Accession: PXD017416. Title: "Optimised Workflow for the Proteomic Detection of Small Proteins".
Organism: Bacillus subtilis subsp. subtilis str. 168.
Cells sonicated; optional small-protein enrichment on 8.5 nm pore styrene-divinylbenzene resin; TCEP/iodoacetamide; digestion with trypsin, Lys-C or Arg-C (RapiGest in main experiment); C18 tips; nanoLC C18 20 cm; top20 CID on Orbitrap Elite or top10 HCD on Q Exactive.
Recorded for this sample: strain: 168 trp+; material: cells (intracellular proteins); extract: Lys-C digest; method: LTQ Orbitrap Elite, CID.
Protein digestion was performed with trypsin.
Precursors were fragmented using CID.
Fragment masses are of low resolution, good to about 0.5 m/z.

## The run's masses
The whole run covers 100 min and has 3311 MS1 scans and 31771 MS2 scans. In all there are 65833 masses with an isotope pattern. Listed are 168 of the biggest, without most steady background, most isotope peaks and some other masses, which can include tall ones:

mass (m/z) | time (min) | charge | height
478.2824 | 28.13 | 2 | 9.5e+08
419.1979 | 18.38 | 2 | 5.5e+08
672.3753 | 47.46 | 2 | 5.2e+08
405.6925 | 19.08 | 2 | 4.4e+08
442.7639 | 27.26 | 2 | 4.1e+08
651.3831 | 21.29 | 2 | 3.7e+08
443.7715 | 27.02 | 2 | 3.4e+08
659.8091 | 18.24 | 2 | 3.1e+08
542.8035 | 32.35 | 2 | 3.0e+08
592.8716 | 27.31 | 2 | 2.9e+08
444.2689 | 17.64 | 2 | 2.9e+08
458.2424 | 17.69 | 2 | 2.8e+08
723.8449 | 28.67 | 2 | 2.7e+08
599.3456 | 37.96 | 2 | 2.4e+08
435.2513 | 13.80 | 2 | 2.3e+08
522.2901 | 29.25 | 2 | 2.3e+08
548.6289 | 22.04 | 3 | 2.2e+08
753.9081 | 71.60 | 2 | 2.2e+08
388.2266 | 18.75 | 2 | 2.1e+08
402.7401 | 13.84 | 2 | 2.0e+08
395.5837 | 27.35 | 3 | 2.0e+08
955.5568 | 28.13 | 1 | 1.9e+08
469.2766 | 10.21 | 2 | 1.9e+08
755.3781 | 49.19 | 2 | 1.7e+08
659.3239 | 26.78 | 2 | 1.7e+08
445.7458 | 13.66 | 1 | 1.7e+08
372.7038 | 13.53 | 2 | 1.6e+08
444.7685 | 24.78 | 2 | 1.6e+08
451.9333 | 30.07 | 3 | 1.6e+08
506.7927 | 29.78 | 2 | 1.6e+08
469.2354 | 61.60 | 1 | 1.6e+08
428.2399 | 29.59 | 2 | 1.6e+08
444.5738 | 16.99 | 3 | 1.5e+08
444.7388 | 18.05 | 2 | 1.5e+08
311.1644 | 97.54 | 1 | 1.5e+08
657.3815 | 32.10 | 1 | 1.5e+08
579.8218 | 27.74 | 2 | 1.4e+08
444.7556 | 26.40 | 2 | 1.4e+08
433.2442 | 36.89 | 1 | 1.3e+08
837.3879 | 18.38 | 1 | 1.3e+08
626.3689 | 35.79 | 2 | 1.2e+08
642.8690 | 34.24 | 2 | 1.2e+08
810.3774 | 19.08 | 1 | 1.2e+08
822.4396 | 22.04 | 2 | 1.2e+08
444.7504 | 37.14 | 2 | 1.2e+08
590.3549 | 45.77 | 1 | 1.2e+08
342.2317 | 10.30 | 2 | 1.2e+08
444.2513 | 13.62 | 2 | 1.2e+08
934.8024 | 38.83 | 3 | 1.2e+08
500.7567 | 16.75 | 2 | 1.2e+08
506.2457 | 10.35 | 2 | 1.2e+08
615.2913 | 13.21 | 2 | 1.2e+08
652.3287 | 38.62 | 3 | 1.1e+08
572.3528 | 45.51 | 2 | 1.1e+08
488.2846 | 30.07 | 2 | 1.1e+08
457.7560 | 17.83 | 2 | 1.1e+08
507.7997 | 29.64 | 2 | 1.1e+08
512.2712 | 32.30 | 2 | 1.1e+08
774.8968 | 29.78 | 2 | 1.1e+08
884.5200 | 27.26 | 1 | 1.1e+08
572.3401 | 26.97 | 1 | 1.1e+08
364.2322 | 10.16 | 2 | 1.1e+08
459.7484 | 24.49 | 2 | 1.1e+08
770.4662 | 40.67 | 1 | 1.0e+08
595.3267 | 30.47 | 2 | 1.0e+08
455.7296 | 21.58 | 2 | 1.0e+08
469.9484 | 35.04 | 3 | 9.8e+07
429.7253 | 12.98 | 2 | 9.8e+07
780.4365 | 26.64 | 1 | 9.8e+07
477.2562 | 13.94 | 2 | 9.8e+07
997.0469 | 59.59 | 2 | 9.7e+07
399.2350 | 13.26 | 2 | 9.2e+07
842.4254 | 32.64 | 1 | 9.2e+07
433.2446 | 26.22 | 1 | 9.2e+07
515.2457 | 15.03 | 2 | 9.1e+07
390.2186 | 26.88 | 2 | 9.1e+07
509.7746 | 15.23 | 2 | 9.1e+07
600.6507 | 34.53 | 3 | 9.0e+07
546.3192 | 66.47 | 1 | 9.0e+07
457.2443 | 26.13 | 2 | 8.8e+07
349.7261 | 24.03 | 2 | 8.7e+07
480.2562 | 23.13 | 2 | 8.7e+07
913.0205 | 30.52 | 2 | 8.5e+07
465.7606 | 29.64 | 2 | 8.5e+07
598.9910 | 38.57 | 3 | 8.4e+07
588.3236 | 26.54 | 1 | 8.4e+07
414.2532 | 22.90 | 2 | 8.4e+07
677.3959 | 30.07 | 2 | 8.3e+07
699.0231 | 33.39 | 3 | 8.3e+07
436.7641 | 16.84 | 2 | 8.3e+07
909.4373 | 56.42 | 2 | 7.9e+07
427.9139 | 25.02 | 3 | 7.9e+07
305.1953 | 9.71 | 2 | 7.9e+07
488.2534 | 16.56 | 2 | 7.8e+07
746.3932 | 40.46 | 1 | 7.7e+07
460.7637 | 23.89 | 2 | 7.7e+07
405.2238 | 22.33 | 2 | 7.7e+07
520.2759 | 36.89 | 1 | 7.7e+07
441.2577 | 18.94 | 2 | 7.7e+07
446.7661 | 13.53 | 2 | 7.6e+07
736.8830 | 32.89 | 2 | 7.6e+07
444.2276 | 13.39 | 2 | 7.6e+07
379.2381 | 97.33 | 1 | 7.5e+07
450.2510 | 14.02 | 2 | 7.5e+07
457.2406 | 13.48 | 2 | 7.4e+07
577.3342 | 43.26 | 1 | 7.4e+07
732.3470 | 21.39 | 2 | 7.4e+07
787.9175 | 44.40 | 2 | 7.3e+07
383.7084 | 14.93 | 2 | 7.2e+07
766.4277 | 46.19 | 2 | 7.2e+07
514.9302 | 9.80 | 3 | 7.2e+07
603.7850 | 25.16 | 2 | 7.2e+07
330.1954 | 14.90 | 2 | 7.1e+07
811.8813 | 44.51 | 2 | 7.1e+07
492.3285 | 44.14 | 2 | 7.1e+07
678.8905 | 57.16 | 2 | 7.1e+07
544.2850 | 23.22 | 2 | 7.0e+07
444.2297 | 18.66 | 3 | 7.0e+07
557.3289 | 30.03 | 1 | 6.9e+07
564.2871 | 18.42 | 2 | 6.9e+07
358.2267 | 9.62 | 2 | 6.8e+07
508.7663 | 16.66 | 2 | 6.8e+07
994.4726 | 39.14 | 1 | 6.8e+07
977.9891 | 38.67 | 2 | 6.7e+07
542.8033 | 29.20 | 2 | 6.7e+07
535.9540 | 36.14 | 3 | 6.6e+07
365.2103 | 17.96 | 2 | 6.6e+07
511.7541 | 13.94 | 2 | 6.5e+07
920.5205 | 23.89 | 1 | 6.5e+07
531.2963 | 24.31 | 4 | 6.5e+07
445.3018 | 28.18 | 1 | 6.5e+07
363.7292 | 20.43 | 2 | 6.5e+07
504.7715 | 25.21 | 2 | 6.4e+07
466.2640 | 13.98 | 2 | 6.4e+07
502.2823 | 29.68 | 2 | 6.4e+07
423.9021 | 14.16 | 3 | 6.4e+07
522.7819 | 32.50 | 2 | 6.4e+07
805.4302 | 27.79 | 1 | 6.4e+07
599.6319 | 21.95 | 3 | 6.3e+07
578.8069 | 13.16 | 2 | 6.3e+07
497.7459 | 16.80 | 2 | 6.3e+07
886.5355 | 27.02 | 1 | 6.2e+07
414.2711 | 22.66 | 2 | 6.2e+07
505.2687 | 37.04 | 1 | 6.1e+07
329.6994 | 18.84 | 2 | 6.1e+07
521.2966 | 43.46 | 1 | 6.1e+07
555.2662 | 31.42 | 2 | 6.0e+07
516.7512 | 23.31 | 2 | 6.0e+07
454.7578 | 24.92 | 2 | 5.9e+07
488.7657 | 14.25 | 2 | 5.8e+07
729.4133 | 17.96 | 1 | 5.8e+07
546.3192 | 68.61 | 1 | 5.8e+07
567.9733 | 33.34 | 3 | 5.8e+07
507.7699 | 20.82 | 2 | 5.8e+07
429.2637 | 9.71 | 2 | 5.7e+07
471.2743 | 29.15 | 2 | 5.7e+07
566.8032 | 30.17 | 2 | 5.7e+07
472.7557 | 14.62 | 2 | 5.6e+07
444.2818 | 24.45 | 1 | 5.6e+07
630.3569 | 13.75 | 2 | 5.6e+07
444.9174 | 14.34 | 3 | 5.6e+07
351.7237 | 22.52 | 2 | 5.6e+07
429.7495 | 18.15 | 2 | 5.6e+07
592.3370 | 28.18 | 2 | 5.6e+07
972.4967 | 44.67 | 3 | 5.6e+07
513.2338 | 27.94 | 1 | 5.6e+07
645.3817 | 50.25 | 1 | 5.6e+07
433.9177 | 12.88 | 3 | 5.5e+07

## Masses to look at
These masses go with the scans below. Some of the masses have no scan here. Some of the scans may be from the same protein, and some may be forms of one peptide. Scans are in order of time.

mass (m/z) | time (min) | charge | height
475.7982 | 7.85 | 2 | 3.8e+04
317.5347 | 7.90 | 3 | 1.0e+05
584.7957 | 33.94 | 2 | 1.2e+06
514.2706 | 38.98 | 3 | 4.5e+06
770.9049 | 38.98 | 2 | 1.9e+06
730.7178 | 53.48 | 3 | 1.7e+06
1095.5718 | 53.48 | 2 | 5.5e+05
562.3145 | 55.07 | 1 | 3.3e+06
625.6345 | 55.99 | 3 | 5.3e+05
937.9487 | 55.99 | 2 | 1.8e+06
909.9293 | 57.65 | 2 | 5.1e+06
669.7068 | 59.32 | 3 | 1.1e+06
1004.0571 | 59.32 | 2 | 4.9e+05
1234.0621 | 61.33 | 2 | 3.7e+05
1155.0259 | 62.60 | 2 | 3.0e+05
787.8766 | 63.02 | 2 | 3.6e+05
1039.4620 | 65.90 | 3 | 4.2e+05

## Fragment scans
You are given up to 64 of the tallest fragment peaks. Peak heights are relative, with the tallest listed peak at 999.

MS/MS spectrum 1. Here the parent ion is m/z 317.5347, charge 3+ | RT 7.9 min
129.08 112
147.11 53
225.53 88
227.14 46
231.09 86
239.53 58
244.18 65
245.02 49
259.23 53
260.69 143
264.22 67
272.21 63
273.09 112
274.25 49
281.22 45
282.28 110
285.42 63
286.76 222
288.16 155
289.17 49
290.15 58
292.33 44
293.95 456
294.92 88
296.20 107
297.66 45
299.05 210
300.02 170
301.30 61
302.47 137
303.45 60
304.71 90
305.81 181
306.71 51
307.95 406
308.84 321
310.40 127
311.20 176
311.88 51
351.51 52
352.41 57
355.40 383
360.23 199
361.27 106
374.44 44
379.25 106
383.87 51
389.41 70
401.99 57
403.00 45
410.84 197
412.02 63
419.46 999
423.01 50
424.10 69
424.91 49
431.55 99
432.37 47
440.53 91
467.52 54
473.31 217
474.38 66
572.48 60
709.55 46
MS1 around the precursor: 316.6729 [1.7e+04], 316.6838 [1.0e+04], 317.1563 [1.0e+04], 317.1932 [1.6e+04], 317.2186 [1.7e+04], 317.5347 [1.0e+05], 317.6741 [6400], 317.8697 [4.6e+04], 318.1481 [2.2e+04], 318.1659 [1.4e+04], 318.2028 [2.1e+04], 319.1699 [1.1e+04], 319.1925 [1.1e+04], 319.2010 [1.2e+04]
Candidates, best first:
* IKHVLRNA - 95%
Source protein: Ornithine aminotransferase (rocD, P38021)
Annotation:
y7++ 419.46
y6++ 355.40
y5++ 286.76
y4 473.31
y3 360.23
b5++ 296.20
b3 379.25
b7++ 431.55
y4 13C 474.38
y5 572.48
y6 709.55
b6++ 374.44

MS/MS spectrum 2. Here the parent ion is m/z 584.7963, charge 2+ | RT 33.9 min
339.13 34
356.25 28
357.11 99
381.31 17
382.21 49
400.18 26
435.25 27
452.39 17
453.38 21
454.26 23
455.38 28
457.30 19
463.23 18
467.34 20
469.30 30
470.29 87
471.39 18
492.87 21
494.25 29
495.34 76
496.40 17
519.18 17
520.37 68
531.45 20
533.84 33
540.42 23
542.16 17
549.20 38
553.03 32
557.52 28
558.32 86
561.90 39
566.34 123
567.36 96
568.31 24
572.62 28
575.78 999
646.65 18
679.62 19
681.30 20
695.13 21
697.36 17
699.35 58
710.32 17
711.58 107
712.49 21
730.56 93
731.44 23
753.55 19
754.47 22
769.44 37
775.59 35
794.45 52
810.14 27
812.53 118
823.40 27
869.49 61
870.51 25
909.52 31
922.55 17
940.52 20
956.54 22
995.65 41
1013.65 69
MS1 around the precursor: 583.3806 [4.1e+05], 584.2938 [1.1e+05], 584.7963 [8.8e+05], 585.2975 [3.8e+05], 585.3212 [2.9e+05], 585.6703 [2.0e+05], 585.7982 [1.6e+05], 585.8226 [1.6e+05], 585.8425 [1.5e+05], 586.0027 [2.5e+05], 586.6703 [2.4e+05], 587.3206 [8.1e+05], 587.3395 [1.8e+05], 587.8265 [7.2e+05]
Candidates, best first:
* ENRWILGSGH - 99%
Source protein: Putative exported peptide YydF (yydF, Q45596)
Annotation:
p-H2O++ 575.78
b6 812.53
y4 357.11
y5 470.29
a4 558.32
b9 1013.65
b7 869.49
b5 699.35
b6-H2O 794.45
b3-H2O 382.21
y7 769.44
y4-H2O 339.13
b3 400.18
b7 13C 870.51
b8 956.54
b5-H2O 681.30
y5 13C 471.39

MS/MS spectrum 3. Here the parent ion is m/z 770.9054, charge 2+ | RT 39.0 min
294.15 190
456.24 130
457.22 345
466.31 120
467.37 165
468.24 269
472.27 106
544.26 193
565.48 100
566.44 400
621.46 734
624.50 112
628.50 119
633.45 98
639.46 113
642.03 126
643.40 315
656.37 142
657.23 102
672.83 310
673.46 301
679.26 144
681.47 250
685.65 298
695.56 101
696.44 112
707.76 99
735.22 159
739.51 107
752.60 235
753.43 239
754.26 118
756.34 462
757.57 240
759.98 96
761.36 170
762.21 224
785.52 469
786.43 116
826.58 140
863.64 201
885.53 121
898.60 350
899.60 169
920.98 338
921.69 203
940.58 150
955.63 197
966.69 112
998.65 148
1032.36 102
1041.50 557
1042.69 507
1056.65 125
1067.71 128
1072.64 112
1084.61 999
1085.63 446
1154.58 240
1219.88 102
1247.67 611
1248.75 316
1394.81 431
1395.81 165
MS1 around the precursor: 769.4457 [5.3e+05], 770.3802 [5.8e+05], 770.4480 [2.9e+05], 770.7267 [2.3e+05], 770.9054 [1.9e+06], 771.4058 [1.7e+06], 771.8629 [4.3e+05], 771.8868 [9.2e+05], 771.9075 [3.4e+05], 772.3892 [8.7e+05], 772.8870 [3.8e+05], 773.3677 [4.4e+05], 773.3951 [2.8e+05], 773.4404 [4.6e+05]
Candidates, best first:
* LADRSLELGEYFK - 99%
Source protein: Ornithine aminotransferase (rocD, P38021)
Annotation:
b10 1084.61
y10++ 621.46
b11 1247.67
b7 785.52
y6 756.34
y9 1085.63
b12 1394.81
b8 898.60
y3 457.22
b11 13C 1248.75
y5 643.40
p-H2O++ 762.21
b9 955.63
y2 294.15
b8 13C 899.60
b12 13C 1395.81
y8 998.65
b6 656.37
b4 456.24
a10 1056.65
y7 885.53
b7 13C 786.43
b6-NH3 639.46
b11++ 624.50

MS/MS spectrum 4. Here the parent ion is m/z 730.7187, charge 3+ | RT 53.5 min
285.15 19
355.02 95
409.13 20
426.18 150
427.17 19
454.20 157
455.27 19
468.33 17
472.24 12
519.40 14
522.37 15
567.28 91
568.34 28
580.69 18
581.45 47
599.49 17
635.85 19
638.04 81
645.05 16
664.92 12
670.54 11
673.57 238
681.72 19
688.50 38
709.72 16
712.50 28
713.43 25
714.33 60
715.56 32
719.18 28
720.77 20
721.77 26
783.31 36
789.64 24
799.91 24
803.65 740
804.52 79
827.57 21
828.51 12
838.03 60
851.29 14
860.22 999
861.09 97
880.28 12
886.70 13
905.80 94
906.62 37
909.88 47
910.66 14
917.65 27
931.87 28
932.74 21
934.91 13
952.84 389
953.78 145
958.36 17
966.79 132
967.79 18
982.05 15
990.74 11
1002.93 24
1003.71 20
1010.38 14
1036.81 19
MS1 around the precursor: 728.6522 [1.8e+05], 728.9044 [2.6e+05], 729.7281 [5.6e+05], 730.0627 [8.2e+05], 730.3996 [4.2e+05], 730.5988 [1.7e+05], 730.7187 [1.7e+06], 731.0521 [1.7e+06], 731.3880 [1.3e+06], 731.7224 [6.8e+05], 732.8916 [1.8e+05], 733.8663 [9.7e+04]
Candidates, best first:
* EENVLFIADEIQTGLGRTGK - 99%
Source protein: Ornithine aminotransferase (rocD, P38021)
Annotation:
y16++ 860.22
y15++ 803.65
y13++ 673.57
b4-H2O 454.20
y18++ 966.79
b3-H2O 355.02
b5-H2O 567.28
y12++ 638.04
b6-H2O 714.33
y7 688.50
y9 917.65
y8 789.64
b7-H2O 827.57
b4-H2O 13C 455.27
b7-H2O 13C 828.51

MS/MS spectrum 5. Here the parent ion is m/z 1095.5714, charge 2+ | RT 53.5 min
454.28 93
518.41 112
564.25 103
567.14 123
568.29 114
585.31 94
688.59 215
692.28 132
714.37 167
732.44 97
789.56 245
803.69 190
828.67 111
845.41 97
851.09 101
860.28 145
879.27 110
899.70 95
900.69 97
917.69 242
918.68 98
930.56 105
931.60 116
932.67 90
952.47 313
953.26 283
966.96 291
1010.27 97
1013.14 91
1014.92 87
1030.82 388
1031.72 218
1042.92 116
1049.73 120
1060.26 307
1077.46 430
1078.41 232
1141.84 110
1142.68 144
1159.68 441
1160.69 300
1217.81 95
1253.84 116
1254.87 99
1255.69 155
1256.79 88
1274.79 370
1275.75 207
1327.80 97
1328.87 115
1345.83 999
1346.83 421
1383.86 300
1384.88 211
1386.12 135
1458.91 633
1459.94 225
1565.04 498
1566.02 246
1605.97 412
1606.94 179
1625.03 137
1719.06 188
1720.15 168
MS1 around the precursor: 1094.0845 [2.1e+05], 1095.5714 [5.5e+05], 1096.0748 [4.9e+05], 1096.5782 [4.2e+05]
The same neutral mass as scan 4, in a different charge state and at about the same time. The peaks in common include that scan's y7, y8, y9, y15++ and y16++.
Candidates, best first:
* EENVLFIADEIQTGLGRTGK - 99%
Source protein: Ornithine aminotransferase (rocD, P38021)
Annotation:
y13 1345.83
y14 1458.91
y11 1159.68
y13 13C 1346.83
y15 1605.97
y10 1030.82
y12 1274.79
b12-H2O 1383.86
y8 789.56
y9 917.69
y14 13C 1459.94
y7 688.59
b12-H2O 13C 1384.88
y12 13C 1275.75
y15++ 803.69
y16 1719.06
y15 13C 1606.94
y16 13C 1720.15
b6-H2O 714.37
b11-H2O 1255.69
y16++ 860.28
b10-H2O or y11-NH3 1142.68
y5 518.41
y9 13C 918.68
y9-NH3 or y17-H2O++ 900.69
b7 845.41
y13-H2O 1327.80
b6 732.44
y9-H2O or b8-NH3 899.70
b5 585.31
b4-H2O 454.28

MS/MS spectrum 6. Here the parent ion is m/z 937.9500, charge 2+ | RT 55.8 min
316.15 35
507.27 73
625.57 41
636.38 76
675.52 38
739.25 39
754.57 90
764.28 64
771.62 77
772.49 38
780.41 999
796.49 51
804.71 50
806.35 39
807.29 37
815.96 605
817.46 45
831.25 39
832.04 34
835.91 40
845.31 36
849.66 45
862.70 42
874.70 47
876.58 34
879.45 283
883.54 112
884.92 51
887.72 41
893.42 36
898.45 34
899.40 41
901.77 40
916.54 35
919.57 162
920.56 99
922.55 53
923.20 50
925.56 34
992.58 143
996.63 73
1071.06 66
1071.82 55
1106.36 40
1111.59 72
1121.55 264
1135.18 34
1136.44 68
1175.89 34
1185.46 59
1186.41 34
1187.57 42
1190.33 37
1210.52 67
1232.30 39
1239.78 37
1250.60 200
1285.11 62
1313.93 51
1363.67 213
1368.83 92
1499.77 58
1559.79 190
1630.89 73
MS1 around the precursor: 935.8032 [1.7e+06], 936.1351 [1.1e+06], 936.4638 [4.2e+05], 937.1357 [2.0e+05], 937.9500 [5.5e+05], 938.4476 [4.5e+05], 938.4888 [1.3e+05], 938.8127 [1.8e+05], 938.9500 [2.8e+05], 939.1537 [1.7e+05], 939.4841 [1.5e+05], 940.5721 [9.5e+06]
Candidates, best first:
* MIAPVLEELDQEMGD[Carbamidomethyl]K - 50%
* MIAPVLEELDQEM[Carbamidomethyl]GDK - 20%
* something else - 30%
Source protein: Thioredoxin (trxA, P14949), if the peptide is right
Annotation, assuming the first:
y13++ 780.41
y14++ 815.96
y7 879.45
y9 1121.55
y11 1363.67
y10 1250.60
y13 1559.79
y8 992.58
b8 883.54
b12 1368.83
b7 754.57
y5 636.38
y14 1630.89
b9 996.63
y4 507.27
b10 1111.59
y6 764.28
b13 1499.77
b6 625.57
b11 1239.78
b3 316.15

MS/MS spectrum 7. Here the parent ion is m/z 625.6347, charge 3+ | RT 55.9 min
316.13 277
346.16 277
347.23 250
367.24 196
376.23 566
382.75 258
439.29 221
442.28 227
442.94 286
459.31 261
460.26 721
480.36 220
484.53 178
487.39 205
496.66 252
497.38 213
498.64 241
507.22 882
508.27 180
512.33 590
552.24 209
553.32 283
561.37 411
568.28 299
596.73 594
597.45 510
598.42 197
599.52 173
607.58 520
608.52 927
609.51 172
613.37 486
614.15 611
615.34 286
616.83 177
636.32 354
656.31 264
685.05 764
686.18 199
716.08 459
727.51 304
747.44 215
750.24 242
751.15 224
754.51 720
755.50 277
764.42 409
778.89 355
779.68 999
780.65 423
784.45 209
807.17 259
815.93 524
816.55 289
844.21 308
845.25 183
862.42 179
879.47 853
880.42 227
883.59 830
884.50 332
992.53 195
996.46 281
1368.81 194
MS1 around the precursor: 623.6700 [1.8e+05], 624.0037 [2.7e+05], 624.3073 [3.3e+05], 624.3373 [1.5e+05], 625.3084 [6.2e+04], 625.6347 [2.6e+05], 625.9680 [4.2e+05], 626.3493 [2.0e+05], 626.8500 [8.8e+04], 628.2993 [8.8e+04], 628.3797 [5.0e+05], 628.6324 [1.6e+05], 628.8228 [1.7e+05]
Candidates, best first:
* MIAPVLEELDQEMGD[Carbamidomethyl]K - 60%
* MIAPVLEELDQEM[Carbamidomethyl]GDK - 10%
* something else - 30%
Source protein: Thioredoxin (trxA, P14949), if the peptide is right
Annotation, assuming the first:
y4 507.22
y7 879.47
b8 883.59
b12++ 685.05
b7 754.51
b5 512.33
y3 376.23
y14++ 815.93
y9++ 561.37
y6 764.42
b14++ 778.89
y5 636.32
b8 13C 884.50
b9 996.46
b3 316.13
b7 13C 755.50
y14-H2O++ 807.17
y6++ 382.75
y8++ 496.66
b8++ 442.28
y7 13C 880.42
y6-NH3 747.44
y8 992.53
b12 1368.81
y4 13C 508.27
y7-NH3 862.42
y10-H2O++ 616.83

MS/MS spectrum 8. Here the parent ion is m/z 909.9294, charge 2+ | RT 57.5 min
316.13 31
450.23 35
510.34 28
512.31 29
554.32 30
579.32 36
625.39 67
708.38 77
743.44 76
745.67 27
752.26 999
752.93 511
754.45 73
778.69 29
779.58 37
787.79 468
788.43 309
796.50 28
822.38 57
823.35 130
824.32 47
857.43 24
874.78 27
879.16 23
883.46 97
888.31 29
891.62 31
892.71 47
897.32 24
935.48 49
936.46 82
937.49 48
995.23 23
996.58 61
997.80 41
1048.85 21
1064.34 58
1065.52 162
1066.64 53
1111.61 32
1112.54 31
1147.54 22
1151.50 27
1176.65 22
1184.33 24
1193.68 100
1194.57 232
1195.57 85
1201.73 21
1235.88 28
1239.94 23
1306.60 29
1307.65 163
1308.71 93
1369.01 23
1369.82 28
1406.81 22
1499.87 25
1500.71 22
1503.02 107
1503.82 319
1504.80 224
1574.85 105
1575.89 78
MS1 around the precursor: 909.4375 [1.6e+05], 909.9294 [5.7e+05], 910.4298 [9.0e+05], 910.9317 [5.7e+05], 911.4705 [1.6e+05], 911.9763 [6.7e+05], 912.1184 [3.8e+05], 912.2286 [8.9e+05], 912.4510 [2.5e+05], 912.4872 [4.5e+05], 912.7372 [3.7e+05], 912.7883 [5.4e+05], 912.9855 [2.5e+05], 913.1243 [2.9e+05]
Candidates, best first:
* MIAPVLEELDQ[Deamidated]EMGDK - 98%
Source protein: Thioredoxin (trxA, P14949)
Annotation:
y13++ 752.26
y14++ 787.79
y13 1503.82
y10 1194.57
y13 13C 1504.80
y11 1307.65
y9 1065.52
y7 823.35
y14 1574.85
b8 883.46
y11 13C 1308.71
y10 13C 1195.57
y8 936.46
y14 13C 1575.89
y6 708.38
b7 754.45
b6 625.39
b9 996.58
y9 13C 1066.64
y8 13C 937.49
y7 13C 824.32
y5 579.32
y4 450.23
b10 1111.61
b3 316.13
b5 512.31
b12 1369.82
y10-H2O 1176.65
y12 1406.81

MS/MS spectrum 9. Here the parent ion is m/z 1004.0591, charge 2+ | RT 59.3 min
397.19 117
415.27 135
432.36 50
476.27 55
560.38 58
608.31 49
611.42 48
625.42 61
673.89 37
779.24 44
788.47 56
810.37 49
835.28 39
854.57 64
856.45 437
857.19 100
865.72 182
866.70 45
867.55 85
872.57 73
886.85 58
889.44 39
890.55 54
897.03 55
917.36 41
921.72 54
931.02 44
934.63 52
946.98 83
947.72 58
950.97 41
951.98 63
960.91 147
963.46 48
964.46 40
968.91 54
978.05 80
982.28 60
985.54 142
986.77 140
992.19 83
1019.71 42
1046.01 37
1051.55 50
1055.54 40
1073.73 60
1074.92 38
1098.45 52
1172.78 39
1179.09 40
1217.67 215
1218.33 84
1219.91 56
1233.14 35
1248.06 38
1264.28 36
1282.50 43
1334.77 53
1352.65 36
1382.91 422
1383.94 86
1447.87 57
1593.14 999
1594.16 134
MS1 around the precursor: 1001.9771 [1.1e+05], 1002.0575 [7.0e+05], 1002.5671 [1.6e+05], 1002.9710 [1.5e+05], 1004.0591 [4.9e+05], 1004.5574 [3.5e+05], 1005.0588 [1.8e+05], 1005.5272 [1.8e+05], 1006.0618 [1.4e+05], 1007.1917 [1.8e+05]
Candidates, best first:
* NYHPLPIVISEALGAWVK - 99%
Source protein: Ornithine aminotransferase (rocD, P38021)
Annotation:
y15 1593.14
y8-NH3 or y16-H2O++ 856.45
y13 1382.91
y16++ 865.72
b3 415.27
y15 13C 1594.16
b3-H2O 397.19
y13 13C 1383.94
y17++ 946.98
b5 625.42
y10 1073.73
y5 560.38
b13 1447.87
b12 1334.77
b8 934.63
y3 432.36
b5-NH3 608.31
a9 1019.71
y11 1172.78
y10 13C 1074.92

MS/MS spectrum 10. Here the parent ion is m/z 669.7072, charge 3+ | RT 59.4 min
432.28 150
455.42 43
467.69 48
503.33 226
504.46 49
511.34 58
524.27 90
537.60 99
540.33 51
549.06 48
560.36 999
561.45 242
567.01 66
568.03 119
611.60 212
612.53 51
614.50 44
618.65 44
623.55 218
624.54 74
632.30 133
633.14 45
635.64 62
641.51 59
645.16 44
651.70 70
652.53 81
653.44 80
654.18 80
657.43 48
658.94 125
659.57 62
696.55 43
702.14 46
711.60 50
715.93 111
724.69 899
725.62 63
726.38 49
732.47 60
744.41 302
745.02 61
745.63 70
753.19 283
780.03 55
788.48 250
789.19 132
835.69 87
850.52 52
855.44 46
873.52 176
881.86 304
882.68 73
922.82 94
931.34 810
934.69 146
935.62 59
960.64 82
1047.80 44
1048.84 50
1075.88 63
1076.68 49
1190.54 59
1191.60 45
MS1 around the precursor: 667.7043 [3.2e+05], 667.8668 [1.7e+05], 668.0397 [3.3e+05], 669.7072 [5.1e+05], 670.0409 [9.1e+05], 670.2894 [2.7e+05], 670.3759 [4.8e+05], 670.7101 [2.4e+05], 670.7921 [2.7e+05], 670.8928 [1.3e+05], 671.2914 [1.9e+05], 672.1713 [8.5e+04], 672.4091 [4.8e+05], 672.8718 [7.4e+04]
The same neutral mass as scan 9, in a different charge state and at about the same time. The peaks in common include scan 9's b8, y3 and y5.
Candidates, best first:
* NYHPLPIVISEALGAWVK - 99%
Source protein: Ornithine aminotransferase (rocD, P38021)
Annotation:
y5 560.36
b13++ 724.69
b17++ 931.34
b16++ 881.86
y7 744.41
b14++ 753.19
y5 13C 561.45
y4 503.33
b11-H2O++ 623.55
y8 873.52
y3 432.28
b8 934.69
b11++ 632.30
b12-H2O++ 658.94
b10++ 568.03
y10++ 537.60
b9++ 524.27
y9 960.64
b8 13C 935.62
y4 13C 504.46

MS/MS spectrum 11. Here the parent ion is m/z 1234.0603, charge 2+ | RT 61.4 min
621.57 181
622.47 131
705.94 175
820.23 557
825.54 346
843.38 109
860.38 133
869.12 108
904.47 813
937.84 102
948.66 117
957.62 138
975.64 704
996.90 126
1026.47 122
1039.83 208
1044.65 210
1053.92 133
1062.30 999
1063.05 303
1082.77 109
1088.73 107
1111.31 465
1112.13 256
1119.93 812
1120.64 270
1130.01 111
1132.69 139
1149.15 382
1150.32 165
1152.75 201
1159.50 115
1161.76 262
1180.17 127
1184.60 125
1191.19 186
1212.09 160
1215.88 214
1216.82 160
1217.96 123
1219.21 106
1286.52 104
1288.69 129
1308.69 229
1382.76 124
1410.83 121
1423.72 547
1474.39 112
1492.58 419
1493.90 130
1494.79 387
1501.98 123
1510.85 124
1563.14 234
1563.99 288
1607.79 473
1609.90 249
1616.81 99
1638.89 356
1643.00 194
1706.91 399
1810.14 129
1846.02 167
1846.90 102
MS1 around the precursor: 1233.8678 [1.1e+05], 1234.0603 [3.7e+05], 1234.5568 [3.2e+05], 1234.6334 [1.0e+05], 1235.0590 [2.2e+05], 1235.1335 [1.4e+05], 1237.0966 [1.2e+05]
Candidates, best first:
* SAETSEGVVLADFWAPWC[Carbamidomethyl]GPC[Carbamidomethyl]K - 99%
Source protein: Thioredoxin (trxA, P14949)
Annotation:
y7 904.47
y8 975.64
y11 1423.72
y13 1607.79
y14 1706.91
y12 1494.79
b15 1563.99
y9 1161.76
y10 1308.69
b11 1044.65
y8-H2O 957.62
b9 860.38
b13-H2O 1288.69

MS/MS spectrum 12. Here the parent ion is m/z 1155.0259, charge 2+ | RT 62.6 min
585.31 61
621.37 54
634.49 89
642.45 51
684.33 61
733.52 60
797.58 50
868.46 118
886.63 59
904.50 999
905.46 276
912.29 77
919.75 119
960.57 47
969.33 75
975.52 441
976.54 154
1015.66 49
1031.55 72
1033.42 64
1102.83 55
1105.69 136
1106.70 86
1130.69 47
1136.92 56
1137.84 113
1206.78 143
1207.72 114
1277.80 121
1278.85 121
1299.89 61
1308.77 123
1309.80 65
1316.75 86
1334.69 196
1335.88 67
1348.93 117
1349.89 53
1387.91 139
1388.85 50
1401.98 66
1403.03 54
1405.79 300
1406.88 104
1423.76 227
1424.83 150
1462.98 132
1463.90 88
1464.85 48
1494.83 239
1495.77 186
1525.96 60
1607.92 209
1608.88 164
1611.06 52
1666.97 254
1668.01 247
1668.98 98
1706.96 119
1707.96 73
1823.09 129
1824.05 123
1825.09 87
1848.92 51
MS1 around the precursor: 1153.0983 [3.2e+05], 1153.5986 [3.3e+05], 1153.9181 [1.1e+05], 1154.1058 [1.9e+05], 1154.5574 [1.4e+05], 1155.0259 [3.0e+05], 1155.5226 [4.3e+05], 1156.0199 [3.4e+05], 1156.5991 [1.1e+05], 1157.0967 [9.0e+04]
Relative to scan 11, this peptide measures about 158.07 Da lighter. The peaks in common include scan 11's y7, y8, y10, y11, y12, y13 and y14. Shifted by that mass: scan 11's b11 to 886.63 (b9 here), b15 to 1405.79 (b13 here).
Candidates, best first:
* ETSEGVVLADFWAPWC[Carbamidomethyl]GPC[Carbamidomethyl]K - 90%
Source protein: Thioredoxin (trxA, P14949)
Annotation:
y7 904.50
y8 975.52
b13 1405.79
y7 13C 905.46
y12 1494.83
y11 1423.76
y13 1607.92
b12 1334.69
y12 13C 1495.77
y13 13C 1608.88
y8 13C 976.54
y11 13C 1424.83
y10 1308.77
y14 1706.96
b9-H2O 868.46
b13 13C 1406.88
b12-H2O 1316.75
y14 13C 1707.96
b12 13C 1335.88
y10 13C 1309.80
b6-H2O 585.31
b7-H2O 684.33
b9 886.63
y5 621.37
b16 1848.92
b8-H2O 797.58
b11-H2O 1130.69

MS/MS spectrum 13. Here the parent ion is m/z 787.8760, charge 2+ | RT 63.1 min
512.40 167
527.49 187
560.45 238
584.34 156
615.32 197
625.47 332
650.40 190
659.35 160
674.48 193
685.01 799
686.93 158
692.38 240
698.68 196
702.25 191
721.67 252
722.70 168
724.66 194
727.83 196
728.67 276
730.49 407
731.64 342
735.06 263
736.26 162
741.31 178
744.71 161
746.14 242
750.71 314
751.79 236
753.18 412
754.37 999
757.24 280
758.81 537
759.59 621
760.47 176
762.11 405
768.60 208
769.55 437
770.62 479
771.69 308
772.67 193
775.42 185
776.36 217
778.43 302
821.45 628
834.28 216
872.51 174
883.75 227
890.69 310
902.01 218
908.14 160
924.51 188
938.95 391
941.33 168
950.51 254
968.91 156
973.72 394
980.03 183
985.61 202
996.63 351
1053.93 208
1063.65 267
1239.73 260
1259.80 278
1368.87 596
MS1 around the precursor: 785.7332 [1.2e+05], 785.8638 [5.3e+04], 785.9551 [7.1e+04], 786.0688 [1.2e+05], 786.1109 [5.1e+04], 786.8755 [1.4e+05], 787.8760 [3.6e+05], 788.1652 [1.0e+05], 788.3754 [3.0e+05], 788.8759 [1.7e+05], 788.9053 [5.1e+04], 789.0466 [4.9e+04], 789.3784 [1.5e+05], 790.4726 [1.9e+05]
Compared with scan 8, this peptide measures about 244.11 Da lighter. Recurring here: that scan's b5, b6, b7, b8 and b9. Shifted by that mass: scan 8's y8 to 692.38 (y6 here), y9 to 821.45 (y7 here), y10 to 950.51 (y8 here), y11 to 1063.65 (y9 here), y13 to 1259.80 (y11 here).
Candidates, best first:
* MIAPVLEELDQEMG - 99%
Source protein: Thioredoxin (trxA, P14949)
Annotation:
b7 754.37
y7 821.45
b12 1368.87
b9 996.63
b6 625.47
y11 1259.80
y9 1063.65
b11 1239.73
y8 950.51
y6 692.38
b8 883.75
b5 512.40

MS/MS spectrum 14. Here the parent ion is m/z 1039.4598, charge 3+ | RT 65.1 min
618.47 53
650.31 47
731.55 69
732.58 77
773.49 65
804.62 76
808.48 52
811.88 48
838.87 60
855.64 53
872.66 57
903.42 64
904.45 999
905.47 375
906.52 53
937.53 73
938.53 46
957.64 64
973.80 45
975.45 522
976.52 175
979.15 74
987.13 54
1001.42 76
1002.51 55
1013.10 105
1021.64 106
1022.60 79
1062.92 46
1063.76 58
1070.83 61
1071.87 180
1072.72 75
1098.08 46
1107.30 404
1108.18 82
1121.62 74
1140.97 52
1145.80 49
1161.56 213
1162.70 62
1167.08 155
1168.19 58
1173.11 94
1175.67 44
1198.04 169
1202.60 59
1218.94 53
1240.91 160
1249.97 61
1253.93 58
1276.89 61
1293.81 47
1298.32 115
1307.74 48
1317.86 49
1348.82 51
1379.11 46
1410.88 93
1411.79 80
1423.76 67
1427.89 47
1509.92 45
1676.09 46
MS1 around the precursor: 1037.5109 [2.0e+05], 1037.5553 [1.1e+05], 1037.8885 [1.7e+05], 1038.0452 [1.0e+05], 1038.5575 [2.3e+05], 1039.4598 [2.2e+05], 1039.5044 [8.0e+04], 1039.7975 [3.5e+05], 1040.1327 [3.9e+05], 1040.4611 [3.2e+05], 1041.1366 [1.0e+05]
Compared with scan 11, the neutral mass is about 649.25 Da heavier. Recurring here: scan 11's y7, y8, y9 and y11.
Candidates, best first:
* ATDQSFSAETSEGVVLADFWAPWC[Carbamidomethyl]GPC[Carbamidomethyl]K - 90%
Source protein: Thioredoxin (trxA, P14949)
Annotation:
y7 904.45
y8 975.45
b21++ 1107.30
y7 13C 905.47
y9 1161.56
b20++ 1071.87
y8 13C 976.52
b9 937.53
y11 1423.76
y15++ 903.42
y9 13C 1162.70
b8 808.48
y23++ 1307.74
b6 650.31
b21-H2O++ 1098.08
b9 13C 938.53

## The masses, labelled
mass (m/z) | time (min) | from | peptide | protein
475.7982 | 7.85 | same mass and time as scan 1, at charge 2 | IKHVLRNA | rocD
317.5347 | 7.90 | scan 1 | IKHVLRNA | rocD
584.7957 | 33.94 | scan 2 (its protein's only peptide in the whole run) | ENRWILGSGH | yydF (rests on one peptide)
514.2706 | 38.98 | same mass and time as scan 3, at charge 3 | LADRSLELGEYFK | rocD
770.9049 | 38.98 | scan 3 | LADRSLELGEYFK | rocD
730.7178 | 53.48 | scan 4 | EENVLFIADEIQTGLGRTGK | rocD
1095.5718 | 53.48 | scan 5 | EENVLFIADEIQTGLGRTGK | rocD
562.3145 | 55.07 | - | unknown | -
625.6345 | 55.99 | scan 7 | MIAPVLEELDQEMGD[Carbamidomethyl]K (uncertain) | trxA, if the peptide is right
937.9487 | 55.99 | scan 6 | MIAPVLEELDQEMGD[Carbamidomethyl]K (only a guess) | trxA, if the peptide is right
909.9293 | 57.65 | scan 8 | MIAPVLEELDQ[Deamidated]EMGDK | trxA
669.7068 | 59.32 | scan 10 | NYHPLPIVISEALGAWVK | rocD
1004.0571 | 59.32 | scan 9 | NYHPLPIVISEALGAWVK | rocD
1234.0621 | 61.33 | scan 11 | SAETSEGVVLADFWAPWC[Carbamidomethyl]GPC[Carbamidomethyl]K | trxA
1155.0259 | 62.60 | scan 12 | ETSEGVVLADFWAPWC[Carbamidomethyl]GPC[Carbamidomethyl]K | trxA
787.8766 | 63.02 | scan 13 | MIAPVLEELDQEMG | trxA
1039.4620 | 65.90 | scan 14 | ATDQSFSAETSEGVVLADFWAPWC[Carbamidomethyl]GPC[Carbamidomethyl]K | trxA

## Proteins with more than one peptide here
- Scans 1, 3, 4, 5, 9 and 10: 4 peptides of Ornithine aminotransferase (rocD, P38021). These scans cover residues 21-38, 221-240, 311-323 and 394-401 of its 401 residues.
- Scans 8, 11, 12, 13 and 14: 5 peptides of Thioredoxin (trxA, P14949). These scans cover residues 6-49 of its 104 residues. Scans 6 and 7 may belong here too.